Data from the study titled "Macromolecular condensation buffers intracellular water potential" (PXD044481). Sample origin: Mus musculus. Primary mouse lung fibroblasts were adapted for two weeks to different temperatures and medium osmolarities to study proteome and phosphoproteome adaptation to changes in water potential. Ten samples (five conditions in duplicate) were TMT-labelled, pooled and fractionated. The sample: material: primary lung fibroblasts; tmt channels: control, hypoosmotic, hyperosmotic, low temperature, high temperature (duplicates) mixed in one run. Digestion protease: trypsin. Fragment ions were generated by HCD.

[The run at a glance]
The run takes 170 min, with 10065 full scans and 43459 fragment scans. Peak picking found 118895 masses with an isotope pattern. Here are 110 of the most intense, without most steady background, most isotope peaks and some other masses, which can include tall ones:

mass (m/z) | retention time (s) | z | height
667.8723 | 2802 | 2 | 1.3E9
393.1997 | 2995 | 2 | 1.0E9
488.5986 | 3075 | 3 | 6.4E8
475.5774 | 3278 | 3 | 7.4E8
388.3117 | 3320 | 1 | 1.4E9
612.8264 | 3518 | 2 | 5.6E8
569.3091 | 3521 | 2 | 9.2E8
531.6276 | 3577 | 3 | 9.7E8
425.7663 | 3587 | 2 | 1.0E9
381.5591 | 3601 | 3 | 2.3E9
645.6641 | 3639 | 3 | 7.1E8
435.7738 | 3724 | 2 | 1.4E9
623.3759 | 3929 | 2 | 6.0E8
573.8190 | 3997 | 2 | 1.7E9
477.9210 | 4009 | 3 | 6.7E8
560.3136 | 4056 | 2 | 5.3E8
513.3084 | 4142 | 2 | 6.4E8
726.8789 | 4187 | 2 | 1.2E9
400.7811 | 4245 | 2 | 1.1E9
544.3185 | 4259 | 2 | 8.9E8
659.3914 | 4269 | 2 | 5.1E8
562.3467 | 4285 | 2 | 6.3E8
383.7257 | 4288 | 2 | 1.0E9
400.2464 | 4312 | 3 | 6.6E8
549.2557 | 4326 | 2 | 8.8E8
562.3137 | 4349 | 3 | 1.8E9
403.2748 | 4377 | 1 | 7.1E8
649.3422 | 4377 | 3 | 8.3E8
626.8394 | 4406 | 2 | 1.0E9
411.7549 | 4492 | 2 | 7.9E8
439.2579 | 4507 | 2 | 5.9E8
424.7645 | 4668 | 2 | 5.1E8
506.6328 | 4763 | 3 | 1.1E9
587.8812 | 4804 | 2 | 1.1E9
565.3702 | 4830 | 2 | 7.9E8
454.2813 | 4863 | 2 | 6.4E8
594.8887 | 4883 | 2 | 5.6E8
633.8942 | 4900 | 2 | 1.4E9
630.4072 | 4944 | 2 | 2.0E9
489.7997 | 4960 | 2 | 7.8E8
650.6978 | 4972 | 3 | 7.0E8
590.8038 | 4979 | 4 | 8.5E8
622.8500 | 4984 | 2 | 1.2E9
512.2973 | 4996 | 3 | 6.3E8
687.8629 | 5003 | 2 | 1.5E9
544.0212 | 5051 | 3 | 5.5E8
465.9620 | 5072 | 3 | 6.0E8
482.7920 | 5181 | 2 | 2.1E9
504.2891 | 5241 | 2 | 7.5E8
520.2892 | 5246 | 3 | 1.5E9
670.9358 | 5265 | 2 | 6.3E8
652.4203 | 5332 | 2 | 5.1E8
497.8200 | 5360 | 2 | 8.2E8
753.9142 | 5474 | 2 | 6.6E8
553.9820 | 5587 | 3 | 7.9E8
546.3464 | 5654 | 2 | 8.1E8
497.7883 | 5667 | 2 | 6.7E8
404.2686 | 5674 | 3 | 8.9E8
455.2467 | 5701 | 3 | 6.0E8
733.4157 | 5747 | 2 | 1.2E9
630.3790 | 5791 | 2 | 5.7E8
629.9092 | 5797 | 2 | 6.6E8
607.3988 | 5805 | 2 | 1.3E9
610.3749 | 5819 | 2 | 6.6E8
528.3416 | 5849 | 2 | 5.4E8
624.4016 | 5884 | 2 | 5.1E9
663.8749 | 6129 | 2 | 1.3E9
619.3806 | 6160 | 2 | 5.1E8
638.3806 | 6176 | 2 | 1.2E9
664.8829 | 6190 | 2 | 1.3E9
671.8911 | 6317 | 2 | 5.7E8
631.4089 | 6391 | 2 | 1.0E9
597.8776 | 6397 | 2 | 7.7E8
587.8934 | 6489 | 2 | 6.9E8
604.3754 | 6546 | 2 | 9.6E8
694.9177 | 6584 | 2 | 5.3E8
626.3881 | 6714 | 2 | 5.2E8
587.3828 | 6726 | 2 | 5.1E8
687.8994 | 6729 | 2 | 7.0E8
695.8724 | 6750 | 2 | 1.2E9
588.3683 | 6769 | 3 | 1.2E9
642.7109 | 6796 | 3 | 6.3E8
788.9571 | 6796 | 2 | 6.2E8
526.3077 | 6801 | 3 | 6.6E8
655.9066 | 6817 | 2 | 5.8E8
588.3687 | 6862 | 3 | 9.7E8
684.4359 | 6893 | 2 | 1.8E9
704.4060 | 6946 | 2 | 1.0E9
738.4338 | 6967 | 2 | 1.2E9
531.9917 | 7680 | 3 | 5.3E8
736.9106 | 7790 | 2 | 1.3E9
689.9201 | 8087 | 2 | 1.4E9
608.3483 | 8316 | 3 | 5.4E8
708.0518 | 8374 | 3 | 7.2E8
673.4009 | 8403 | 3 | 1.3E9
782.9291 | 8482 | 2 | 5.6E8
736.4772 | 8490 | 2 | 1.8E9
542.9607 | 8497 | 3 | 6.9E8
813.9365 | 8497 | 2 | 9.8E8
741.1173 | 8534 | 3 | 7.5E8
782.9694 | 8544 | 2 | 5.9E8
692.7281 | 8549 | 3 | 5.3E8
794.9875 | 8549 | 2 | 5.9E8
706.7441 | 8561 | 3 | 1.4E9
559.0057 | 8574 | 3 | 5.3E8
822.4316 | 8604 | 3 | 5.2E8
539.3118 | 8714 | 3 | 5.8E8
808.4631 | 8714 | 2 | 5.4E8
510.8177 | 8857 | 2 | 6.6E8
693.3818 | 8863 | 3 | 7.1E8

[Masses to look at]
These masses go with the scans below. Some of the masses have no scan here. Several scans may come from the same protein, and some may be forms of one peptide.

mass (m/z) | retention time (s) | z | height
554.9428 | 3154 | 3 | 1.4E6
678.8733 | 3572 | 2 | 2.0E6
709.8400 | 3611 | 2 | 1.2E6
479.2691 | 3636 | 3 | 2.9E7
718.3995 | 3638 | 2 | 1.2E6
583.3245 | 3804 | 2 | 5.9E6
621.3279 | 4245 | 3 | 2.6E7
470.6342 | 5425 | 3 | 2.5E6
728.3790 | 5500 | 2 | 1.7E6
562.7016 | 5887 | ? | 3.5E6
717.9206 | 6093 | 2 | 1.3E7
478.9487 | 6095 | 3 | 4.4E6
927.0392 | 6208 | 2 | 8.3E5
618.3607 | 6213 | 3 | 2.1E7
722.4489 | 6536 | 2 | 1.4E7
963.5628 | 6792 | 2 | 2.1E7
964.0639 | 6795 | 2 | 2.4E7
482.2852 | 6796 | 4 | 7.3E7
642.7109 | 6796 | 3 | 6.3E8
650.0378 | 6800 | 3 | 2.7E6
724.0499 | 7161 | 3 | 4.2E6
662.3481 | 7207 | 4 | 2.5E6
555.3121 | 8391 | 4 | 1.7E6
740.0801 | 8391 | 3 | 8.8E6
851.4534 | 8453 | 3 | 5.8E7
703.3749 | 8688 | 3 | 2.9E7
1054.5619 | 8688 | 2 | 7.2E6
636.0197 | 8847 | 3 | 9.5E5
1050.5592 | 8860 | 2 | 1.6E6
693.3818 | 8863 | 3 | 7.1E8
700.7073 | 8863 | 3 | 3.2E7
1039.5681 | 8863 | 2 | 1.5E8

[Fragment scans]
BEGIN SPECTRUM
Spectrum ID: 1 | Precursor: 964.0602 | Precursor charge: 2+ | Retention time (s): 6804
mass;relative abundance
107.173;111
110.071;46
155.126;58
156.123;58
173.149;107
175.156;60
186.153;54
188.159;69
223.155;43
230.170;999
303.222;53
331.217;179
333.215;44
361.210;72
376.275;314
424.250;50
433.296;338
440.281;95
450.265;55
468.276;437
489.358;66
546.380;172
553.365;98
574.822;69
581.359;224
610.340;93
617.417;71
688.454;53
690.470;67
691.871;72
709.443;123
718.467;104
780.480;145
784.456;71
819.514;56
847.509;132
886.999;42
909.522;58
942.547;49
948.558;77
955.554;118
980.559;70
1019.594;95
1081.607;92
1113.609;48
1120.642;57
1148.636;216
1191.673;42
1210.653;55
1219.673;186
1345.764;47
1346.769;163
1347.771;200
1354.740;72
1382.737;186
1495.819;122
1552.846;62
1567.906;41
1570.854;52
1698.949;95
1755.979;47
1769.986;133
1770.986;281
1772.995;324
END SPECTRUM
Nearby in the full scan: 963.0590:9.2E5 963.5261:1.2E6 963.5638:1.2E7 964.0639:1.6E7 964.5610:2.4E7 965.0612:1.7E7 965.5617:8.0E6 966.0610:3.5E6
Best candidate: [+229.1629]-THLPGFVEQAGALK[+229.1629] selected as M+1 - good, 85%; alternatively another sequence or form - speculative, 15%
From: Peroxiredoxin-5, mitochondrial (Prdx5, P99029)
Matched peaks:
110.07: immonium H
230.17: cleaved tag
303.22: a(1)
331.22: b(1)
376.28: y(1)
440.28: a(2)
450.27: b(2)-H2O
468.28: b(2)
489.36: y(2)
553.37: a(3)
581.36: b(3)
617.42: y(4)
688.45: y(5)
1345.76: y(11)
1346.77: y(11) 13C
1347.77: y(11) 13C2

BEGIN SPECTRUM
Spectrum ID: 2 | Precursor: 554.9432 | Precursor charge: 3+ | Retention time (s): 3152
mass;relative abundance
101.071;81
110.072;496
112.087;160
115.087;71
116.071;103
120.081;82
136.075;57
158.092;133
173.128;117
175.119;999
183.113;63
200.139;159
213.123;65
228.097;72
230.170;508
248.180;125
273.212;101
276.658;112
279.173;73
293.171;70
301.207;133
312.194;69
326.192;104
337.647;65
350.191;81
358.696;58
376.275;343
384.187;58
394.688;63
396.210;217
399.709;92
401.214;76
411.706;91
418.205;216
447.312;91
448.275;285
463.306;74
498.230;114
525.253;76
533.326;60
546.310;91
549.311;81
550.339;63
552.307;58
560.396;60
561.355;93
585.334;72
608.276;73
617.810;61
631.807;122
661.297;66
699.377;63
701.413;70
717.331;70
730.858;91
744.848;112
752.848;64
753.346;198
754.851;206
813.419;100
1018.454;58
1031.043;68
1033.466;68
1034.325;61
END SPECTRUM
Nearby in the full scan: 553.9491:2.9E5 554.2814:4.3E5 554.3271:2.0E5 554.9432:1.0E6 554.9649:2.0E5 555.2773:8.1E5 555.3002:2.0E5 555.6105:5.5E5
Best candidate: [+229.1629]-AFHNEAQVNPER plus a sodium ion in place of a proton (+21.982 Da), site not determined - good, 90%
From: T-complex protein 1 subunit alpha (Tcp1, P11983)
Matched peaks:
101.07: immonium Q
110.07: immonium H
112.09: immonium R-NH3
120.08: immonium F
158.09: y(1)-NH3
175.12: y(1)
230.17: cleaved tag
273.21: a(1)
293.17: b(3) 2+
301.21: b(1)
350.19: b(4) 2+
384.19: y(3)-NH3
401.21: y(3)
448.28: b(2)
498.23: y(4)-NH3
525.25: b(7) 2+
585.33: b(3)
608.28: y(10) 2+
631.81: b(9) 2+
699.38: b(4)
744.85: b(11) 2+
813.42: y(7)

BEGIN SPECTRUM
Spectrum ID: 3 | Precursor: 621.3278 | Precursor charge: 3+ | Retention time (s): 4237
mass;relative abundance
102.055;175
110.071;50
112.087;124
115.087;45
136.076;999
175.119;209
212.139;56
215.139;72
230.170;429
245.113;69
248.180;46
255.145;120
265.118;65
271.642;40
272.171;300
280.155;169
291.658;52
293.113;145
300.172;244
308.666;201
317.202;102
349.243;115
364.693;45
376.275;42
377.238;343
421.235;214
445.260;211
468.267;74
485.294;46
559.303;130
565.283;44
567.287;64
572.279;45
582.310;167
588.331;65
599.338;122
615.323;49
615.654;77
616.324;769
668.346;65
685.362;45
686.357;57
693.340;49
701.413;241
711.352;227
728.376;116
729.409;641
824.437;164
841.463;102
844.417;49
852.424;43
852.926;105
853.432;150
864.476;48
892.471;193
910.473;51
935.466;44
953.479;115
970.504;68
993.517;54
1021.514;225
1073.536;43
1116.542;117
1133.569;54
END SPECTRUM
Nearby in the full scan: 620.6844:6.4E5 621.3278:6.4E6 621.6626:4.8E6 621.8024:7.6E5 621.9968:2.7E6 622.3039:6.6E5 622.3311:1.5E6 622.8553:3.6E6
Best candidate: [+229.1629]-SQNGLYEIENGRPR - firm, 99%
From: ADP-ribose pyrophosphatase, mitochondrial (Nudt9, Q8BVU5)
Matched peaks:
102.06: immonium E
112.09: immonium R-NH3
136.08: immonium Y
175.12: y(1)
230.17: cleaved tag
255.15: y(2)-NH3
265.12: int YE-CO
272.17: y(2)
291.66: y(5)-NH3 2+
293.11: int YE
300.17: y(5) 2+
317.20: b(1)
364.69: y(6) 2+
421.24: y(7) 2+
445.26: b(2)
468.27: y(4)-NH3
485.29: y(4)
559.30: b(3)
567.29: y(9) 2+
582.31: y(5)-NH3
588.33: a(4)
599.34: y(5)
615.32: p-H2O 3+
615.65: p-NH3 3+
616.32: b(4)
701.41: a(5)
711.35: y(6)-NH3
728.38: y(6)
729.41: b(5)
824.44: y(7)-NH3
841.46: y(7)
864.48: a(6)
892.47: b(6)
953.48: y(8)-NH3
970.50: y(8)
993.52: a(7)
1021.51: b(7)
1116.54: y(9)-NH3
1133.57: y(9)

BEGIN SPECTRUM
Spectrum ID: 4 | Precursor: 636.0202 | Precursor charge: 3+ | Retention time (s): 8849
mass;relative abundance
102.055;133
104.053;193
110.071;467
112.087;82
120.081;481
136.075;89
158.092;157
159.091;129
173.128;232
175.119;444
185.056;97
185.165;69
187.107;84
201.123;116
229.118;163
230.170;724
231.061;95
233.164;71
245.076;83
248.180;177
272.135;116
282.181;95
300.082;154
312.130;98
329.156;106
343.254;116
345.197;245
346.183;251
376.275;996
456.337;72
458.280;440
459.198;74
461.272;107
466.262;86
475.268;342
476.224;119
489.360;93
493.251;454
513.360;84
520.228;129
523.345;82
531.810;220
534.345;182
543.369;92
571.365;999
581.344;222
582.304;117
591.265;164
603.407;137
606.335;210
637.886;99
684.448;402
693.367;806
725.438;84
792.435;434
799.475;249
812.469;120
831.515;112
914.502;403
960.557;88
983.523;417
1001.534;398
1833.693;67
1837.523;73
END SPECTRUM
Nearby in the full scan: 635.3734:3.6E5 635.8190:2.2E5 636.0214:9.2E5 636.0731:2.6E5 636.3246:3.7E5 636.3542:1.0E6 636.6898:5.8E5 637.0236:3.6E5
Best candidate: [+229.1629]-DLLLDDSLVSLFGNR - firm, 99%
From: Peroxiredoxin-5, mitochondrial (Prdx5, P99029)
Matched peaks:
112.09: immonium R-NH3
120.08: immonium F
158.09: y(1)-NH3
173.13: int SL-CO
175.12: y(1)
187.11: int VS
201.12: int SL
229.12: int LD
230.17: cleaved tag
231.06: int DD
272.14: y(2)-NH3
329.16: y(3)-NH3
345.20: b(1)
346.18: y(3)
458.28: b(2)
476.22: y(4)-NH3
493.25: y(4)
543.37: a(3)
571.37: b(3)
606.34: y(5)
684.45: b(4)
693.37: y(6)
792.44: y(7)
799.48: b(5)
914.50: b(6)
983.52: b(7)-H2O
1001.53: b(7)

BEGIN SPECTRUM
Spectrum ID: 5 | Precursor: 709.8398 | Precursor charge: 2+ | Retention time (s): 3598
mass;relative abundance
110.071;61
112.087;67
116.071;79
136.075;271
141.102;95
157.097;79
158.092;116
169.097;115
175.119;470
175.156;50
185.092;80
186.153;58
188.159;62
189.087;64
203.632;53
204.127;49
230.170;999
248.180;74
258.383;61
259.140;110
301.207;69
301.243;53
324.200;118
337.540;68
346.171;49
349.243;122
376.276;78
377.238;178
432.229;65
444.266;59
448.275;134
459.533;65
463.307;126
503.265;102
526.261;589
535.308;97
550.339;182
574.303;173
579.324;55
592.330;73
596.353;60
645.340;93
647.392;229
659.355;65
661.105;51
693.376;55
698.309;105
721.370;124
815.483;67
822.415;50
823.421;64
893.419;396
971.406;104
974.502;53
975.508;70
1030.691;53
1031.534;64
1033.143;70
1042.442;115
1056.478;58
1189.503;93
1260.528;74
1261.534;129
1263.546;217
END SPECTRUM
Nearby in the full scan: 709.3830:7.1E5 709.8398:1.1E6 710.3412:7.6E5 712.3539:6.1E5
Best candidate: [+229.1629]-FASGEGDYSTR - firm, 99%
From: Prolyl 4-hydroxylase subunit alpha-1 (P4ha1, Q60715)
Matched peaks:
112.09: immonium R-NH3
136.08: immonium Y
158.09: y(1)-NH3
175.12: y(1)
230.17: cleaved tag
259.14: y(2)-NH3
346.17: y(3)-NH3
349.24: a(1)
377.24: b(1)
448.28: b(2)
526.26: y(4)
535.31: b(3)
592.33: b(4)
693.38: a(5)
698.31: y(6)
721.37: b(5)
893.42: b(7)
971.41: y(9)
1042.44: y(10)
1056.48: b(8)

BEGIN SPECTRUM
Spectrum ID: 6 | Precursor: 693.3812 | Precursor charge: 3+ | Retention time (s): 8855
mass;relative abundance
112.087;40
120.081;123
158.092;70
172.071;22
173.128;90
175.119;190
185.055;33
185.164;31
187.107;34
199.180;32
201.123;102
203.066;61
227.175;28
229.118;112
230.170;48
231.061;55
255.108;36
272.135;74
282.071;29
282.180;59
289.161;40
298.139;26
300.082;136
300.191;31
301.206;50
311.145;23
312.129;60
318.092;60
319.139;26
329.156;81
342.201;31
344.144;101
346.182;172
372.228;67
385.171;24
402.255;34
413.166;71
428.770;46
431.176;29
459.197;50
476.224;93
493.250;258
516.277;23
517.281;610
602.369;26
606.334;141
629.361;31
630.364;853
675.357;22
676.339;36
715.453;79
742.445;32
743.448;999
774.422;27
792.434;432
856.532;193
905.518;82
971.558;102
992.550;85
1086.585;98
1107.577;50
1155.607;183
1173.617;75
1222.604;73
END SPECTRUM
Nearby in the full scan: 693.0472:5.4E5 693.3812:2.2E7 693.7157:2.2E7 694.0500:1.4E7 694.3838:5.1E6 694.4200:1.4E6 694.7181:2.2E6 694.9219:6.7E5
Relative to scan 4, this peptide measures about 172.08 Da heavier. The peaks in common include scan 4's y(1), y(3), y(4), y(5) and y(7). Moved by the same mass: scan 4's b(1) to 517.28 (b(3) here), b(2) to 630.36 (b(4) here), b(3) to 743.45 (b(5) here), b(4) to 856.53 (b(6) here), b(5) to 971.56 (b(7) here).
Best candidate: [+229.1629]-ATDLLLDDSLVSLFGNR - firm, 99%
From: Peroxiredoxin-5, mitochondrial (Prdx5, P99029)
Matched peaks:
112.09: immonium R-NH3
120.08: immonium F
158.09: y(1)-NH3
172.07: int GN
173.13: int SL-CO
175.12: y(1)
185.06: int DS-H2O
187.11: int VS
199.18: int LL-CO
201.12: int SL
203.07: int DS
227.18: int LL
229.12: int DL
230.17: cleaved tag
231.06: int DD
272.14: y(2)-NH3
282.18: int SLV-H2O
289.16: y(2)
300.08: int DDS-H2O
300.19: int SLV
301.21: b(1)
318.09: int DDS
319.14: int FGN
329.16: y(3)-NH3
342.20: int DLL
344.14: int LDD
346.18: y(3)
402.26: b(2)
431.18: int LDDS
476.22: y(4)-NH3
493.25: y(4)
517.28: b(3)
602.37: a(4)
606.33: y(5)
630.36: b(4)
675.36: y(6)-H2O
676.34: y(6)-NH3
715.45: a(5)
743.45: b(5)
774.42: y(7)-H2O
792.43: y(7)
856.53: b(6)
905.52: y(8)
971.56: b(7)
992.55: y(9)
1086.59: b(8)
1107.58: y(10)
1155.61: b(9)-H2O
1173.62: b(9)
1222.60: y(11)

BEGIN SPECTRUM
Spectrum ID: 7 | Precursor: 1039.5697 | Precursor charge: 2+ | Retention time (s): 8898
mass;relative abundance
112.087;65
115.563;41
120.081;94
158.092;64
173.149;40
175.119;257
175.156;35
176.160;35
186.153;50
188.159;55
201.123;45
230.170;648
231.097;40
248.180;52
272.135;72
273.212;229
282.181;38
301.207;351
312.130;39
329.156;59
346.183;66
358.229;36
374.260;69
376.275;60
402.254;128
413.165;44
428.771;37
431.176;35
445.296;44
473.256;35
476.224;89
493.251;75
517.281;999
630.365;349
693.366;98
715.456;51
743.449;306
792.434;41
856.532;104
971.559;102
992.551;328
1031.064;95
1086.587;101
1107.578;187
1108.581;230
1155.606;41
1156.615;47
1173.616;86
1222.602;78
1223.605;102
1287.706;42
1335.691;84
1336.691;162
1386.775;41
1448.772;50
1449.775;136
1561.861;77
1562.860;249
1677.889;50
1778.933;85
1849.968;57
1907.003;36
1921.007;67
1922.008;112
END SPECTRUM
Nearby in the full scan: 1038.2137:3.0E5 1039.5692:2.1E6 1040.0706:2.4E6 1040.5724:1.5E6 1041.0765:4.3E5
Same neutral mass as scan 6, in a different charge state. Shared peaks include scan 6's b(9), y(1), y(3), y(4), y(7), y(9), y(10) and y(11).
Best candidate: [+229.1629]-ATDLLLDDSLVSLFGNR - firm, 99%
From: Peroxiredoxin-5, mitochondrial (Prdx5, P99029)
Matched peaks:
112.09: immonium R-NH3
120.08: immonium F
158.09: y(1)-NH3
175.12: y(1)
201.12: int SL
230.17: cleaved tag
272.14: y(2)-NH3
273.21: a(1)
301.21: b(1)
329.16: y(3)-NH3
346.18: y(3)
374.26: a(2)
402.25: b(2)
431.18: int LDDS
476.22: y(4)-NH3
493.25: y(4)
517.28: b(3)
630.37: b(4)
693.37: y(6)
715.46: a(5)
743.45: b(5)
792.43: y(7)
856.53: b(6)
971.56: b(7)
992.55: y(9)
1031.06: p-NH3 2+
1086.59: b(8)
1107.58: y(10)
1108.58: y(10) 13C
1155.61: b(9)-H2O
1156.62: b(9)-H2O 13C
1173.62: b(9)
1222.60: y(11)
1223.61: y(11) 13C
1335.69: y(12)
1448.77: y(13)
1561.86: y(14)

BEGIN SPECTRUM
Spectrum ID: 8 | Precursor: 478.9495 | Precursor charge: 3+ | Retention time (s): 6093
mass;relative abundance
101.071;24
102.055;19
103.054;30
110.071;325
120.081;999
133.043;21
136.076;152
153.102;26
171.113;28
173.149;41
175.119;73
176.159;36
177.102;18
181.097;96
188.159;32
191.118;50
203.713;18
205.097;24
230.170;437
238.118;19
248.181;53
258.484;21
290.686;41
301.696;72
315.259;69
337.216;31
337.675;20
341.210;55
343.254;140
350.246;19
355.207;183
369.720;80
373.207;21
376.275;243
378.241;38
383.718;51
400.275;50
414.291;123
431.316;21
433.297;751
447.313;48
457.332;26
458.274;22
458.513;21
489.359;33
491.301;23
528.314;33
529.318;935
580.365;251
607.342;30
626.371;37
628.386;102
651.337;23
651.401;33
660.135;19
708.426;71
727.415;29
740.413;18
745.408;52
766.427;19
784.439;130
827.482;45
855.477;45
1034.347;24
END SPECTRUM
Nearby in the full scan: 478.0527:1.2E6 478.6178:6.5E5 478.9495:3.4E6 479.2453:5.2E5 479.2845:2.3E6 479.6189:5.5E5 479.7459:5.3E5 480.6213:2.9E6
Best candidate: [+229.1629]-LADPTGAFGK[+229.1629] - firm, 99%
From: Peroxiredoxin-5, mitochondrial (Prdx5, P99029)
Matched peaks:
120.08: immonium F
177.10: int FG-CO
205.10: int FG
230.17: cleaved tag
290.69: y(3) 2+
315.26: a(1)
343.25: b(1)
376.28: y(1)
414.29: b(2)
433.30: y(2)
529.32: b(3)
580.37: y(3)
626.37: b(4)
651.40: y(4)
708.43: y(5)
727.42: b(5)
766.43: b(6)-H2O
784.44: b(6)
827.48: a(7)
855.48: b(7)

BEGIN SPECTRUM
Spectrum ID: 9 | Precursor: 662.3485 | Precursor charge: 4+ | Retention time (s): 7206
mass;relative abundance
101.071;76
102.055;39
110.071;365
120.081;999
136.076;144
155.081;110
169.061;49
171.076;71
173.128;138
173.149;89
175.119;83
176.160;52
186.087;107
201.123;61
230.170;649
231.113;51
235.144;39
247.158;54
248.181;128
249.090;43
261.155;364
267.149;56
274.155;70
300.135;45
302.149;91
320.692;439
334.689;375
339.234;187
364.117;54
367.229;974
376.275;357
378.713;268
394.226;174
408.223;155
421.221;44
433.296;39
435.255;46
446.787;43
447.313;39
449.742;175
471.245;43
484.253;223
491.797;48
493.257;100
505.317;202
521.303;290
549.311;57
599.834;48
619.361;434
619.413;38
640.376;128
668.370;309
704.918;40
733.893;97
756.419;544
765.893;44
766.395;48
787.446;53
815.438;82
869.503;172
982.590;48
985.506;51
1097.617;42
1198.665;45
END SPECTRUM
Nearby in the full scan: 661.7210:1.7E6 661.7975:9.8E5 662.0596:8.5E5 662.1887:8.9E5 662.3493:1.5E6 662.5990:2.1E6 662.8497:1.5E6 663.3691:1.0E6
Best candidate: [+229.1629]-HPGFFTSIGQM[+15.9949]TDLIHNEK[+229.1629] - firm, 99%
From: Prolyl 4-hydroxylase subunit alpha-1 (P4ha1, Q60715)
Matched peaks:
101.07: immonium Q
102.06: immonium E
110.07: immonium H
120.08: immonium F
155.08: int PG
173.13: int SI-CO
186.09: int GQ
201.12: int SI
230.17: cleaved tag
249.09: int M[+15.9949]T
261.16: b(3) 2+
302.15: int PGF
334.69: b(4) 2+
339.23: a(1)
364.12: int M[+15.9949]TD
367.23: b(1)
376.28: y(1)
378.71: y(4) 2+
408.22: b(5) 2+
435.26: y(5) 2+
449.74: b(6)-H2O 2+
491.80: y(6) 2+
493.26: b(7)-H2O 2+
505.32: y(2)
521.30: b(3)
549.31: y(7) 2+
599.83: y(8) 2+
619.36: y(3)
640.38: a(4)
668.37: b(4)
733.89: y(11)-CH4SO 2+
756.42: y(4)
765.89: y(11) 2+
766.40: y(11) 2+ 13C
787.45: a(5)
815.44: b(5)
869.50: y(5)
982.59: y(6)
985.51: b(7)-H2O
1097.62: y(7)
1198.67: y(8)

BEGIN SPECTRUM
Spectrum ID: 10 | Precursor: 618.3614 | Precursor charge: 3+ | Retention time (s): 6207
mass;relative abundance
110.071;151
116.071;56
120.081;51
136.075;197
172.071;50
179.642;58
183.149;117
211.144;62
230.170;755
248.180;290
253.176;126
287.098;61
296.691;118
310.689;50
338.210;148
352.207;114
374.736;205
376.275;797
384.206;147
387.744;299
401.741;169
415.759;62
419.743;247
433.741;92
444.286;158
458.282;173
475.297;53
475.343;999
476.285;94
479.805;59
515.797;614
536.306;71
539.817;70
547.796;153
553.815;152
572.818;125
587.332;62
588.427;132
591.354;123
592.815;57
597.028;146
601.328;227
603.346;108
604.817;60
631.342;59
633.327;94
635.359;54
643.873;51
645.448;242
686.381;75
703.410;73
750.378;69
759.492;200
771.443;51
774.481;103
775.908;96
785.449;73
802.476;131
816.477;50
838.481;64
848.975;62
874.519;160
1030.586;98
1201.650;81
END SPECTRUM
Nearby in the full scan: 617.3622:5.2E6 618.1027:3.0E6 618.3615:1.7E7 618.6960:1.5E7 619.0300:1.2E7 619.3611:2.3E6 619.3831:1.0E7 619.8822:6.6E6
Best candidate: [+229.1629]-RFSM[+15.9949]VIDNGIVK[+229.1629] - firm, 99%
From: Peroxiredoxin-5, mitochondrial (Prdx5, P99029)
Matched peaks:
120.08: immonium F
230.17: cleaved tag
287.10: int DNG
310.69: b(3) 2+
376.28: y(1)
384.21: b(4) 2+
433.74: b(5) 2+
475.34: y(2)
547.80: b(7) 2+
588.43: y(3)
597.03: p-CH4SO 3+
603.35: b(3)-NH3
604.82: b(8) 2+
633.33: b(9) 2+
645.45: y(4)
703.41: b(4)-CH4SO
750.38: b(4)-NH3
759.49: y(5)
802.48: b(5)-CH4SO
874.52: y(6)
1030.59: b(7)-CH4SO
1201.65: b(9)-CH4SO

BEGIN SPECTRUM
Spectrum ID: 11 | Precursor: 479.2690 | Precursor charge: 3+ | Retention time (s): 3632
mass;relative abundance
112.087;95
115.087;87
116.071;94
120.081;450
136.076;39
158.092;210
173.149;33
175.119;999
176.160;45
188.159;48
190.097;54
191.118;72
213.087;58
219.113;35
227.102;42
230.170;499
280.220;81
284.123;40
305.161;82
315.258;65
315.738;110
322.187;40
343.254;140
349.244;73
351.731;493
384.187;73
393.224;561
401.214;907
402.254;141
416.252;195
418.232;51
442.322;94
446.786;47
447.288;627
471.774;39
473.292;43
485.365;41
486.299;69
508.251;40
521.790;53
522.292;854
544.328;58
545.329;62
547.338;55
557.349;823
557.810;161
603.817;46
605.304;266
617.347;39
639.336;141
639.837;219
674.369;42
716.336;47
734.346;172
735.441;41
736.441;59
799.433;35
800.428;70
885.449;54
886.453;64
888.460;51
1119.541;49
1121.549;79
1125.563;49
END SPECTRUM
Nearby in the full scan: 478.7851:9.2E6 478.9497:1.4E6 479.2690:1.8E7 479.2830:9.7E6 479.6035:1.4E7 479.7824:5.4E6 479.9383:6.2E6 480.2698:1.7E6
Best candidate: [+229.1629]-K[+229.1629]DEPDAFR - firm, 99%
From: Prolyl 4-hydroxylase subunit alpha-1 (P4ha1, Q60715)
Matched peaks:
112.09: immonium R-NH3
120.08: immonium F
158.09: y(1)-NH3
175.12: y(1)
191.12: int AF-CO
213.09: int PD
219.11: int AF
227.10: int EP
230.17: cleaved tag
284.12: int PDA
305.16: y(2)-NH3
322.19: y(2)
351.73: b(2) 2+
393.22: y(3)
416.25: b(3) 2+
508.25: y(4)
522.29: b(5) 2+
557.81: b(6) 2+
605.30: y(5)
716.34: y(6)-H2O
734.35: y(6)

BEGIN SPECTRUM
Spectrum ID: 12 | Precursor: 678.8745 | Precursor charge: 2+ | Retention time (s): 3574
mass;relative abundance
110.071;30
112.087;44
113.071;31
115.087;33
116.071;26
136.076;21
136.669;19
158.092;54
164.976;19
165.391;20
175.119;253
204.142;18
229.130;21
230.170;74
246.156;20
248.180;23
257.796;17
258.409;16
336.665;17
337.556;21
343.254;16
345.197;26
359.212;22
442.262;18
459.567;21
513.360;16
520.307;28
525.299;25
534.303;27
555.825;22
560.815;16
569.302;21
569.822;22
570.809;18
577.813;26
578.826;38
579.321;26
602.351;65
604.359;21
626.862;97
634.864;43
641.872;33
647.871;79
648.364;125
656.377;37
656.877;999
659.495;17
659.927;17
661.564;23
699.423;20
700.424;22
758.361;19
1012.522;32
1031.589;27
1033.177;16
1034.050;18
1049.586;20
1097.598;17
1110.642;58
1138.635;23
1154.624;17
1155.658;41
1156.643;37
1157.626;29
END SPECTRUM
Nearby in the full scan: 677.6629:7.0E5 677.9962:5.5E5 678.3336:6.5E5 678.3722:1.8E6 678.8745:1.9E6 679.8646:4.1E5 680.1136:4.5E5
Best candidate: no reliable match

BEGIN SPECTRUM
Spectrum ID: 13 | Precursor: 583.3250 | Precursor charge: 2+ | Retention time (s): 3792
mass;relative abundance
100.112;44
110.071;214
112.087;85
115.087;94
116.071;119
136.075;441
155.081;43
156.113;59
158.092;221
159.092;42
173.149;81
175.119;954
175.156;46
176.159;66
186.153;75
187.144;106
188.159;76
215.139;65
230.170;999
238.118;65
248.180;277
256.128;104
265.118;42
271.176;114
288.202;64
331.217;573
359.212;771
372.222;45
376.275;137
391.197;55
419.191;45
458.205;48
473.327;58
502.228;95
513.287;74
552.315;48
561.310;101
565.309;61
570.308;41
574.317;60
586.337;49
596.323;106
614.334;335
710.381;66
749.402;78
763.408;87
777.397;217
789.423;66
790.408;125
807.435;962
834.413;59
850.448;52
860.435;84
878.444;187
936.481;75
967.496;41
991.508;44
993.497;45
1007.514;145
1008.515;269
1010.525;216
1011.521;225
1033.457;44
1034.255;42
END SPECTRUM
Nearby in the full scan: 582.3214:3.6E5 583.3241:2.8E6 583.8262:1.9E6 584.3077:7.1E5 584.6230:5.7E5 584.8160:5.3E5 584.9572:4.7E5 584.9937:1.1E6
Best candidate: [+229.1629]-EPGTYTLR - firm, 99%
From: Trafficking protein particle complex subunit 10 (Trappc10, Q3TLI0)
Matched peaks:
112.09: immonium R-NH3
136.08: immonium Y
155.08: int PG
158.09: y(1)-NH3
175.12: y(1)
187.14: int TL-CO
215.14: int TL
230.17: cleaved tag
238.12: int PGT-H2O
256.13: int PGT
265.12: int TY
271.18: y(2)-NH3
288.20: y(2)
331.22: a(1)
359.21: b(1)
372.22: y(3)-NH3
419.19: int PGTY
513.29: b(3)
552.32: y(4)
574.32: p-H2O 2+
586.34: a(4)
596.32: b(4)-H2O
614.33: b(4)
710.38: y(6)
749.40: a(5)
777.40: b(5)
789.42: y(7)-H2O
790.41: y(7)-NH3
807.44: y(7)
850.45: a(6)
860.44: b(6)-H2O
878.44: b(6)

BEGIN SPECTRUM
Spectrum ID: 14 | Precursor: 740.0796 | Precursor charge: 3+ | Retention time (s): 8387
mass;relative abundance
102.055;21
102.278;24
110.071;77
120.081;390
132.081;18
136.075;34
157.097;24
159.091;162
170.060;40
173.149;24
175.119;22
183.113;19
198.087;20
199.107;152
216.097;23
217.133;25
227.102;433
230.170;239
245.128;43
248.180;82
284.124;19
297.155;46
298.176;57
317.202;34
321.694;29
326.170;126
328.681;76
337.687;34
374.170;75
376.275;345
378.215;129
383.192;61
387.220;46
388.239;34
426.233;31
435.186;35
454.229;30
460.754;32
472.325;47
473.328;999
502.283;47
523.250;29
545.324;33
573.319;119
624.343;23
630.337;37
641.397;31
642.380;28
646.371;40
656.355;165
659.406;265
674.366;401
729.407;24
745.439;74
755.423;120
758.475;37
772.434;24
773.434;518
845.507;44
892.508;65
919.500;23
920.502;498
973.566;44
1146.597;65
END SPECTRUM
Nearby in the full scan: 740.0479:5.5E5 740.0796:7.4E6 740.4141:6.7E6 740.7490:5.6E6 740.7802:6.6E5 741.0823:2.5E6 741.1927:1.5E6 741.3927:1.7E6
Best candidate: [+229.1629]-SAGGATVFPEVGASVWPK[+229.1629] - firm, 99%
From: Prolyl 4-hydroxylase subunit alpha-1 (P4ha1, Q60715)
Matched peaks:
102.06: immonium E
120.08: immonium F
157.10: int VG
159.09: immonium W
198.09: int GAS-H2O
199.11: int PE-CO
216.10: int GAS
217.13: int FP-CO
227.10: int PE
230.17: cleaved tag
245.13: int FP
317.20: b(1)
321.69: y(3)-NH3 2+
326.17: int PEV
374.17: int FPE
376.28: y(1)
383.19: int PEVG
388.24: b(2)
454.23: int PEVGA
473.33: y(2)
502.28: b(4)
545.32: a(5)
573.32: b(5)
641.40: y(3)-H2O
642.38: y(3)-NH3
646.37: a(6)
656.36: b(6)-H2O
659.41: y(3)
674.37: b(6)
745.44: a(7)
755.42: b(7)-H2O
758.48: y(4)
773.43: b(7)
845.51: y(5)
892.51: a(8)
920.50: b(8)
973.57: y(7)
1146.60: b(10)

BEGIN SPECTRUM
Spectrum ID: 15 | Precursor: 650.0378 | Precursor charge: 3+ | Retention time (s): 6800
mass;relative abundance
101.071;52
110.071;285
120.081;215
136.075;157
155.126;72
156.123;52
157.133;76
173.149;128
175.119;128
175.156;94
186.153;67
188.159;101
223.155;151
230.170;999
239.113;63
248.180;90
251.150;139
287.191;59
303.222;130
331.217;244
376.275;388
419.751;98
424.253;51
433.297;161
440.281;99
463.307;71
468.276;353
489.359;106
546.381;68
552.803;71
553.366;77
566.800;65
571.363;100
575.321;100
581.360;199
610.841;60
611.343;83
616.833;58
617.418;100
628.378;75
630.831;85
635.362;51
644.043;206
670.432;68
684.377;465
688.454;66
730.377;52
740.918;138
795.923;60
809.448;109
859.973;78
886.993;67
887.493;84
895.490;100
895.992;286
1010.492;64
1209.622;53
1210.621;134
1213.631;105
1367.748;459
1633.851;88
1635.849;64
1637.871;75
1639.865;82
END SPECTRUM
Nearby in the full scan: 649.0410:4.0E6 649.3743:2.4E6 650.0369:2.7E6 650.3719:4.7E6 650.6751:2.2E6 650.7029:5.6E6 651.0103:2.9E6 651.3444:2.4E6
Best candidate: [+229.1629]-THLPGFVEQAGALK[+229.1629] plus a sodium ion in place of a proton (+21.982 Da), site not determined - good, 90%
From: Peroxiredoxin-5, mitochondrial (Prdx5, P99029)
Matched peaks:
101.07: immonium Q
110.07: immonium H
120.08: immonium F
223.16: int HL-CO
230.17: cleaved tag
251.15: int HL
303.22: a(1)
331.22: b(1)
376.28: y(1)
440.28: a(2)
468.28: b(2)
489.36: y(2)
553.37: a(3)
566.80: b(8) 2+
581.36: b(3)
617.42: y(4)
630.83: b(9) 2+
684.38: y(11) 2+
688.45: y(5)
730.38: b(12) 2+
740.92: y(12) 2+
809.45: y(13) 2+
1367.75: y(11)

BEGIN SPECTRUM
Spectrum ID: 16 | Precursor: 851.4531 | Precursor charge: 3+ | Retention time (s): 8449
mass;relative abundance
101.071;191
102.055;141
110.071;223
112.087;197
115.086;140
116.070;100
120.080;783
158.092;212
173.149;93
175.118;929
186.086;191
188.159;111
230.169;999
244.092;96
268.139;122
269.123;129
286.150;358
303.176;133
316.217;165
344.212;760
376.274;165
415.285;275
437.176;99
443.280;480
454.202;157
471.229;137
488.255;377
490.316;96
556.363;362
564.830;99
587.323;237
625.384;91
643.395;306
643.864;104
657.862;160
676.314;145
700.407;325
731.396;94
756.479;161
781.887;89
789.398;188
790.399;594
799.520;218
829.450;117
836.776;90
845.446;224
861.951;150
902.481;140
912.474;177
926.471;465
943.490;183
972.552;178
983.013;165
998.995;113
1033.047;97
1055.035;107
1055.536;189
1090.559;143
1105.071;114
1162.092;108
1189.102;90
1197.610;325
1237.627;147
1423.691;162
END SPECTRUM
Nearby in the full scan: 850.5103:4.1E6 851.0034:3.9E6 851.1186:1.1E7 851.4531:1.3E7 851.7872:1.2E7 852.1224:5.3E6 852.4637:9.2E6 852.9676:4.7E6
Best candidate: unidentified

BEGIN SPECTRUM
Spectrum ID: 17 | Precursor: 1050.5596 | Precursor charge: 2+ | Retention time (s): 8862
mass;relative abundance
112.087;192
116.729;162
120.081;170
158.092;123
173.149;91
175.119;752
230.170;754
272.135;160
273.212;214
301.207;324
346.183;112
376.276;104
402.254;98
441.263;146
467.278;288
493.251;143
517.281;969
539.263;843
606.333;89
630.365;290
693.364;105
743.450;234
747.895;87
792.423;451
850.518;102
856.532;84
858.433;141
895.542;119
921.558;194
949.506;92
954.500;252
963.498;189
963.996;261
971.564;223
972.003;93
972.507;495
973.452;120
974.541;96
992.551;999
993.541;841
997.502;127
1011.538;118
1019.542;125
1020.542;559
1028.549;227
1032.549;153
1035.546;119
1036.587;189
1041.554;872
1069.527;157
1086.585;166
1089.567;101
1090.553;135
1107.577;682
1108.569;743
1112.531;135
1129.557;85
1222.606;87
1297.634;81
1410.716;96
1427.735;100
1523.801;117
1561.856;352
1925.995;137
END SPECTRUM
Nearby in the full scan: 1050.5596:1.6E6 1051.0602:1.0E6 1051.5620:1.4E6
Relative to scan 7, the neutral mass is about 21.98 Da heavier. Shared peaks include scan 7's y(1), y(3), y(4), y(6), y(9), y(10), y(11) and y(14). Moved by the same mass: scan 7's b(3) to 539.26, b(7) to 993.54, b(8) to 1108.57.
Best candidate: [+229.1629]-ATDLLLDDSLVSLFGNR with a sodium ion in place of a proton (+21.982 Da); the site is not settled - good, 90%
From: Peroxiredoxin-5, mitochondrial (Prdx5, P99029)
Matched peaks:
112.09: immonium R-NH3
120.08: immonium F
158.09: y(1)-NH3
175.12: y(1)
230.17: cleaved tag
272.14: y(2)-NH3
273.21: a(1)
301.21: b(1)
346.18: y(3)
402.25: b(2)
493.25: y(4)
539.26: b(3)
606.33: y(5)
693.36: y(6)
974.54: y(9)-H2O
992.55: y(9)
993.54: b(7)
1041.55: p-H2O 2+
1089.57: y(10)-H2O
1090.55: b(8)-H2O
1107.58: y(10)
1108.57: b(8)
1222.61: y(11)
1561.86: y(14)
1926.00: b(16)

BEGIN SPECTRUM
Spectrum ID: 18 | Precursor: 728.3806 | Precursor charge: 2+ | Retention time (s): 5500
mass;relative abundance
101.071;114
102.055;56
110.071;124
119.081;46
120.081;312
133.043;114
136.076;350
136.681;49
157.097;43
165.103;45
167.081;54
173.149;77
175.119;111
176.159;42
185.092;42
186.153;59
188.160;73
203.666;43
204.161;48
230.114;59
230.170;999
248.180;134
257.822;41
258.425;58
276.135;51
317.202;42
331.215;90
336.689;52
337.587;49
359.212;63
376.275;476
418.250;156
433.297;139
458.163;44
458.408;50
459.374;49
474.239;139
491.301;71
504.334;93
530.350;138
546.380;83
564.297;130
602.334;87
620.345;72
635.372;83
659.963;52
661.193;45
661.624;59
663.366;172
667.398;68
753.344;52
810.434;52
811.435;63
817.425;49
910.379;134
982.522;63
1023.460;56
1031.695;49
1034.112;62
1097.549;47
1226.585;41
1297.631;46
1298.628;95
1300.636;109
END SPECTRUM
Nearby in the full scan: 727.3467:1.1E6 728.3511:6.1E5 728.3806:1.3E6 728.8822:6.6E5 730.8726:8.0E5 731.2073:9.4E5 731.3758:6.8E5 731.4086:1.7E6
Best candidate: [+229.1629]-EDC[+57.0215]FELGK[+229.1629] - good, 95%
From: Prolyl 4-hydroxylase subunit alpha-1 (P4ha1, Q60715)
Matched peaks:
102.06: immonium E
120.08: immonium F
133.04: immonium C(cam)
230.17: cleaved tag
331.22: a(1)
359.21: b(1)
376.28: y(1)
433.30: y(2)
474.24: b(2)
546.38: y(3)
910.38: b(5)
982.52: y(6)
1023.46: b(6)
1097.55: y(7)

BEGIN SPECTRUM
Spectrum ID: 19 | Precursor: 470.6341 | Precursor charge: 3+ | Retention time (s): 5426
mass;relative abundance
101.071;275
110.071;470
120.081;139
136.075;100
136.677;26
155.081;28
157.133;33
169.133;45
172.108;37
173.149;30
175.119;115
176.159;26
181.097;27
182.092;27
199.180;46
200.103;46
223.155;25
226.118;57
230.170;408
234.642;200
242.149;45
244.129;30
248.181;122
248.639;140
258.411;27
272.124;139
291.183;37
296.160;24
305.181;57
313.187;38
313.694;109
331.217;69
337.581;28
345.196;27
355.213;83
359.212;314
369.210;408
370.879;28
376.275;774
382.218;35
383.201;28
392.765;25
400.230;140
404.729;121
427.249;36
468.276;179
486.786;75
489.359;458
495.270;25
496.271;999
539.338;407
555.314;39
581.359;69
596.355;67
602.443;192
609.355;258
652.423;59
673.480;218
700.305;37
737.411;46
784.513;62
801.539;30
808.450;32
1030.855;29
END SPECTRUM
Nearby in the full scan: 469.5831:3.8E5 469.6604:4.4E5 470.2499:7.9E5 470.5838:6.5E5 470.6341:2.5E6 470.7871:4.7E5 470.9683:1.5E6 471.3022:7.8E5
Best candidate: [+229.1629]-EHIQALLK[+229.1629] - firm, 99%
From: Sestrin-2 (Sesn2, P58043)
Matched peaks:
101.07: immonium Q
110.07: immonium H
172.11: int QA-CO
200.10: int QA
230.17: cleaved tag
242.15: int IQ
248.64: b(2) 2+
305.18: b(3) 2+
313.19: int IQA
331.22: a(1)
359.21: b(1)
369.21: b(4) 2+
376.28: y(1)
404.73: b(5) 2+
468.28: a(2)
489.36: y(2)
496.27: b(2)
581.36: a(3)
602.44: y(3)
609.36: b(3)
673.48: y(4)
737.41: b(4)
784.51: y(5)-NH3
801.54: y(5)
808.45: b(5)

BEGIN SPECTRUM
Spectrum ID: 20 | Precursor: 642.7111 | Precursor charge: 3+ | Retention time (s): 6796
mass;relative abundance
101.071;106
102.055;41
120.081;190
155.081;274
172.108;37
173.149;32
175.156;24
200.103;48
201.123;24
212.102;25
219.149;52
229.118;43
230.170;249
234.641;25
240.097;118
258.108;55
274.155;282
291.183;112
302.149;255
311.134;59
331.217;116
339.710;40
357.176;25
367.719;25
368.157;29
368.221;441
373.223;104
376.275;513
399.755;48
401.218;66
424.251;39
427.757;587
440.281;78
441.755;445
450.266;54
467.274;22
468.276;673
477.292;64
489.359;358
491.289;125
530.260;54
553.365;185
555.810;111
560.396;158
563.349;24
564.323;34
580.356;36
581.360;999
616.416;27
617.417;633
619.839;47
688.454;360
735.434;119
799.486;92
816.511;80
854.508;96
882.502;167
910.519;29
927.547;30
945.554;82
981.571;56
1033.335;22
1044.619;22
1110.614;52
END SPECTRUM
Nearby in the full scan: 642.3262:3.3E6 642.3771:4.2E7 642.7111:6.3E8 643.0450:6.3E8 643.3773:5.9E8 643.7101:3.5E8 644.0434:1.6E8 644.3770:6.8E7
Compared with scan 15, this peptide measures about 21.98 Da lighter. Recurring here: that scan's b(1), b(2), b(3), y(1), y(2), y(4) and y(5). Shifted by that mass, divided by the ion's charge: that scan's b(8) 2+ to 555.81, b(9) 2+ to 619.84.
Best candidate: [+229.1629]-THLPGFVEQAGALK[+229.1629] - firm, 99%
From: Peroxiredoxin-5, mitochondrial (Prdx5, P99029)
Matched peaks:
101.07: immonium Q
102.06: immonium E
120.08: immonium F
155.08: int PG
172.11: int QA-CO
200.10: int QA
201.12: int VE-CO
229.12: int VE
230.17: cleaved tag
234.64: b(2) 2+
240.10: int EQ-H2O
258.11: int EQ
291.18: b(3) 2+
302.15: int PGF
331.22: b(1)
339.71: b(4) 2+
357.18: int VEQ
368.22: b(5) 2+
376.28: y(1)
401.22: int PGFV
440.28: a(2)
441.76: b(6) 2+
450.27: b(2)-H2O
468.28: b(2)
489.36: y(2)
491.29: b(7) 2+
530.26: int PGFVE
553.37: a(3)
555.81: b(8) 2+
560.40: y(3)
563.35: b(3)-H2O
581.36: b(3)
617.42: y(4)
619.84: b(9) 2+
688.45: y(5)
735.43: b(5)
799.49: y(6)-NH3
816.51: y(6)
854.51: a(6)
882.50: b(6)
927.55: y(7)-H2O
945.55: y(7)
981.57: b(7)
1044.62: y(8)
1110.61: b(8)

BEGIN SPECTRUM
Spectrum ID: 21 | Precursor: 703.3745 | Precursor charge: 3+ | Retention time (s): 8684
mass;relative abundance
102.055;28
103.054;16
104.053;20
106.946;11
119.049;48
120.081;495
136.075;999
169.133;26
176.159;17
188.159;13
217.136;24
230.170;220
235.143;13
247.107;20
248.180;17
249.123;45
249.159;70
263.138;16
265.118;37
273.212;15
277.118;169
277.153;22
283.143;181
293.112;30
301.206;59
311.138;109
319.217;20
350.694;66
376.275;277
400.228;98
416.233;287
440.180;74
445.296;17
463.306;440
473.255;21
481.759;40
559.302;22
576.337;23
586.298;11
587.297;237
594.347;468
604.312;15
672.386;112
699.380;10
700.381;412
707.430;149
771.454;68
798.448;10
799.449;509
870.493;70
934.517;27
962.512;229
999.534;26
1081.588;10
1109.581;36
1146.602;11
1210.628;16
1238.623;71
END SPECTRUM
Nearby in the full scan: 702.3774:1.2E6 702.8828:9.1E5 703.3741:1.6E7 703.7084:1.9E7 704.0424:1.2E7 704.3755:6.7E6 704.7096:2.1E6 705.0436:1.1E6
Best candidate: [+229.1629]-AN[+0.9840]GNLVYFEYIMSK[+229.1629] - firm, 99%
From: Prolyl 4-hydroxylase subunit alpha-1 (P4ha1, Q60715)
Matched peaks:
102.06: immonium E
104.05: immonium M
120.08: immonium F
136.08: immonium Y
230.17: cleaved tag
235.14: int VY-CO
249.12: int FE-CO
249.16: int YI-CO
263.14: int VY
265.12: int EY-CO
273.21: a(1)
277.12: int FE
277.15: int YI
283.14: int YF-CO
293.11: int EY
301.21: b(1)
311.14: int YF
376.28: y(1)
416.23: b(2)
440.18: int YFE
445.30: y(2)-H2O
463.31: y(2)
473.26: b(3)
559.30: a(4)
576.34: y(3)-H2O
587.30: b(4)
594.35: y(3)
672.39: a(5)
700.38: b(5)
707.43: y(4)
771.45: a(6)
799.45: b(6)
870.49: y(5)
934.52: a(7)
962.51: b(7)
999.53: y(6)
1081.59: a(8)
1109.58: b(8)
1146.60: y(7)
1210.63: a(9)
1238.62: b(9)

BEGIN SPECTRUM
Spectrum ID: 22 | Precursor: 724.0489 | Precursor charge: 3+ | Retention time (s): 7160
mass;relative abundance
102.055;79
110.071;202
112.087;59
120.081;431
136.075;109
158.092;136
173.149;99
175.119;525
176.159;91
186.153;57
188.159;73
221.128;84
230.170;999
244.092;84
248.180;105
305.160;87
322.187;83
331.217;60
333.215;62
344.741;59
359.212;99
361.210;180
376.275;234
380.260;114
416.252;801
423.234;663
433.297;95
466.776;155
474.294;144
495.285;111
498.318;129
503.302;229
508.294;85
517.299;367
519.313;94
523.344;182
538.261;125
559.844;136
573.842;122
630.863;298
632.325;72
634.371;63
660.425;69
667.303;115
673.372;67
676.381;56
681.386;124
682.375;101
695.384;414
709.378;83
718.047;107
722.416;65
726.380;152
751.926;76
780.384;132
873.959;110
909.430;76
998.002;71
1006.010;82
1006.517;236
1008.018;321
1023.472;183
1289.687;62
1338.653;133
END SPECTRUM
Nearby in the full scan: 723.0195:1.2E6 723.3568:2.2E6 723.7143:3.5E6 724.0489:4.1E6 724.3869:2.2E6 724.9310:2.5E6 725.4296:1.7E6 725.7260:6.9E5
Best candidate: unassigned

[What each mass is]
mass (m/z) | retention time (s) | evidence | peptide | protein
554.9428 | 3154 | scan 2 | [+229.1629]-AFHNEAQVNPER + a sodium ion in place of a proton (+21.982 Da) (site open) | Tcp1
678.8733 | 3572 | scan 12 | unknown | -
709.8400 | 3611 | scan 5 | [+229.1629]-FASGEGDYSTR | P4ha1
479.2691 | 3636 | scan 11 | [+229.1629]-K[+229.1629]DEPDAFR | P4ha1
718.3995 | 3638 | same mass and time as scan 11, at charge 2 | [+229.1629]-K[+229.1629]DEPDAFR | P4ha1
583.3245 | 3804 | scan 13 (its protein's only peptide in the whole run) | [+229.1629]-EPGTYTLR | Trappc10 (rests on one peptide)
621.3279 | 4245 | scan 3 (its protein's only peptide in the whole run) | [+229.1629]-SQNGLYEIENGRPR | Nudt9 (rests on one peptide)
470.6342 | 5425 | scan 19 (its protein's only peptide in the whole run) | [+229.1629]-EHIQALLK[+229.1629] | Sesn2 (rests on one peptide)
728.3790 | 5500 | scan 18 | [+229.1629]-EDC[+57.0215]FELGK[+229.1629] | P4ha1
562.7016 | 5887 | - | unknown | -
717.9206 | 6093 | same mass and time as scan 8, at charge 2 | [+229.1629]-LADPTGAFGK[+229.1629] | Prdx5
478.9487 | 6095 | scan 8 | [+229.1629]-LADPTGAFGK[+229.1629] | Prdx5
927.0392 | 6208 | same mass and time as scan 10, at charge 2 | [+229.1629]-RFSM[+15.9949]VIDNGIVK[+229.1629] | Prdx5
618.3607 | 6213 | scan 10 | [+229.1629]-RFSM[+15.9949]VIDNGIVK[+229.1629] | Prdx5
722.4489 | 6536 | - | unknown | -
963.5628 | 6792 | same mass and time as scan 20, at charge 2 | [+229.1629]-THLPGFVEQAGALK[+229.1629] | Prdx5
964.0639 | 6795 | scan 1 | [+229.1629]-THLPGFVEQAGALK[+229.1629] selected as M+1 | Prdx5
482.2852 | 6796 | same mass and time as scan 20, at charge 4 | [+229.1629]-THLPGFVEQAGALK[+229.1629] | Prdx5
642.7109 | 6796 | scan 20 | [+229.1629]-THLPGFVEQAGALK[+229.1629] | Prdx5
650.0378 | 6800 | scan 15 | [+229.1629]-THLPGFVEQAGALK[+229.1629] with a sodium ion in place of a proton (+21.982 Da); the site is not settled | Prdx5
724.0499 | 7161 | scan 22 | unknown | -
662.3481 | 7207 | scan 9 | [+229.1629]-HPGFFTSIGQM[+15.9949]TDLIHNEK[+229.1629] | P4ha1
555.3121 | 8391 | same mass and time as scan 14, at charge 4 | [+229.1629]-SAGGATVFPEVGASVWPK[+229.1629] | P4ha1
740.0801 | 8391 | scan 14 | [+229.1629]-SAGGATVFPEVGASVWPK[+229.1629] | P4ha1
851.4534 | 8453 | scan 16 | unknown | -
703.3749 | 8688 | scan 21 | [+229.1629]-AN[+0.9840]GNLVYFEYIMSK[+229.1629] | P4ha1
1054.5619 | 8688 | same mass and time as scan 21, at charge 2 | [+229.1629]-AN[+0.9840]GNLVYFEYIMSK[+229.1629] | P4ha1
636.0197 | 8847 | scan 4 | [+229.1629]-DLLLDDSLVSLFGNR | Prdx5
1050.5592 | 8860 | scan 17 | [+229.1629]-ATDLLLDDSLVSLFGNR plus a sodium ion in place of a proton (+21.982 Da), site not determined | Prdx5
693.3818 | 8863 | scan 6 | [+229.1629]-ATDLLLDDSLVSLFGNR | Prdx5
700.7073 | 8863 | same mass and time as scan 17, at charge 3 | [+229.1629]-ATDLLLDDSLVSLFGNR with a sodium ion in place of a proton (+21.982 Da) (unlocalised) | Prdx5
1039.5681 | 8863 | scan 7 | [+229.1629]-ATDLLLDDSLVSLFGNR | Prdx5

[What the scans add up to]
- Scans 1, 4, 6, 7, 8, 10, 15, 17 and 20: 5 peptides of Peroxiredoxin-5, mitochondrial (Prdx5, P99029). These scans cover residues 99-112, 146-172 and 176-187 of its 210 residues.
- Scans 5, 9, 11, 14, 18 and 21: 6 peptides of Prolyl 4-hydroxylase subunit alpha-1 (P4ha1, Q60715). These scans cover residues 18-36, 165-172, 241-254, 435-442, 461-478 and 489-499 of its 534 residues.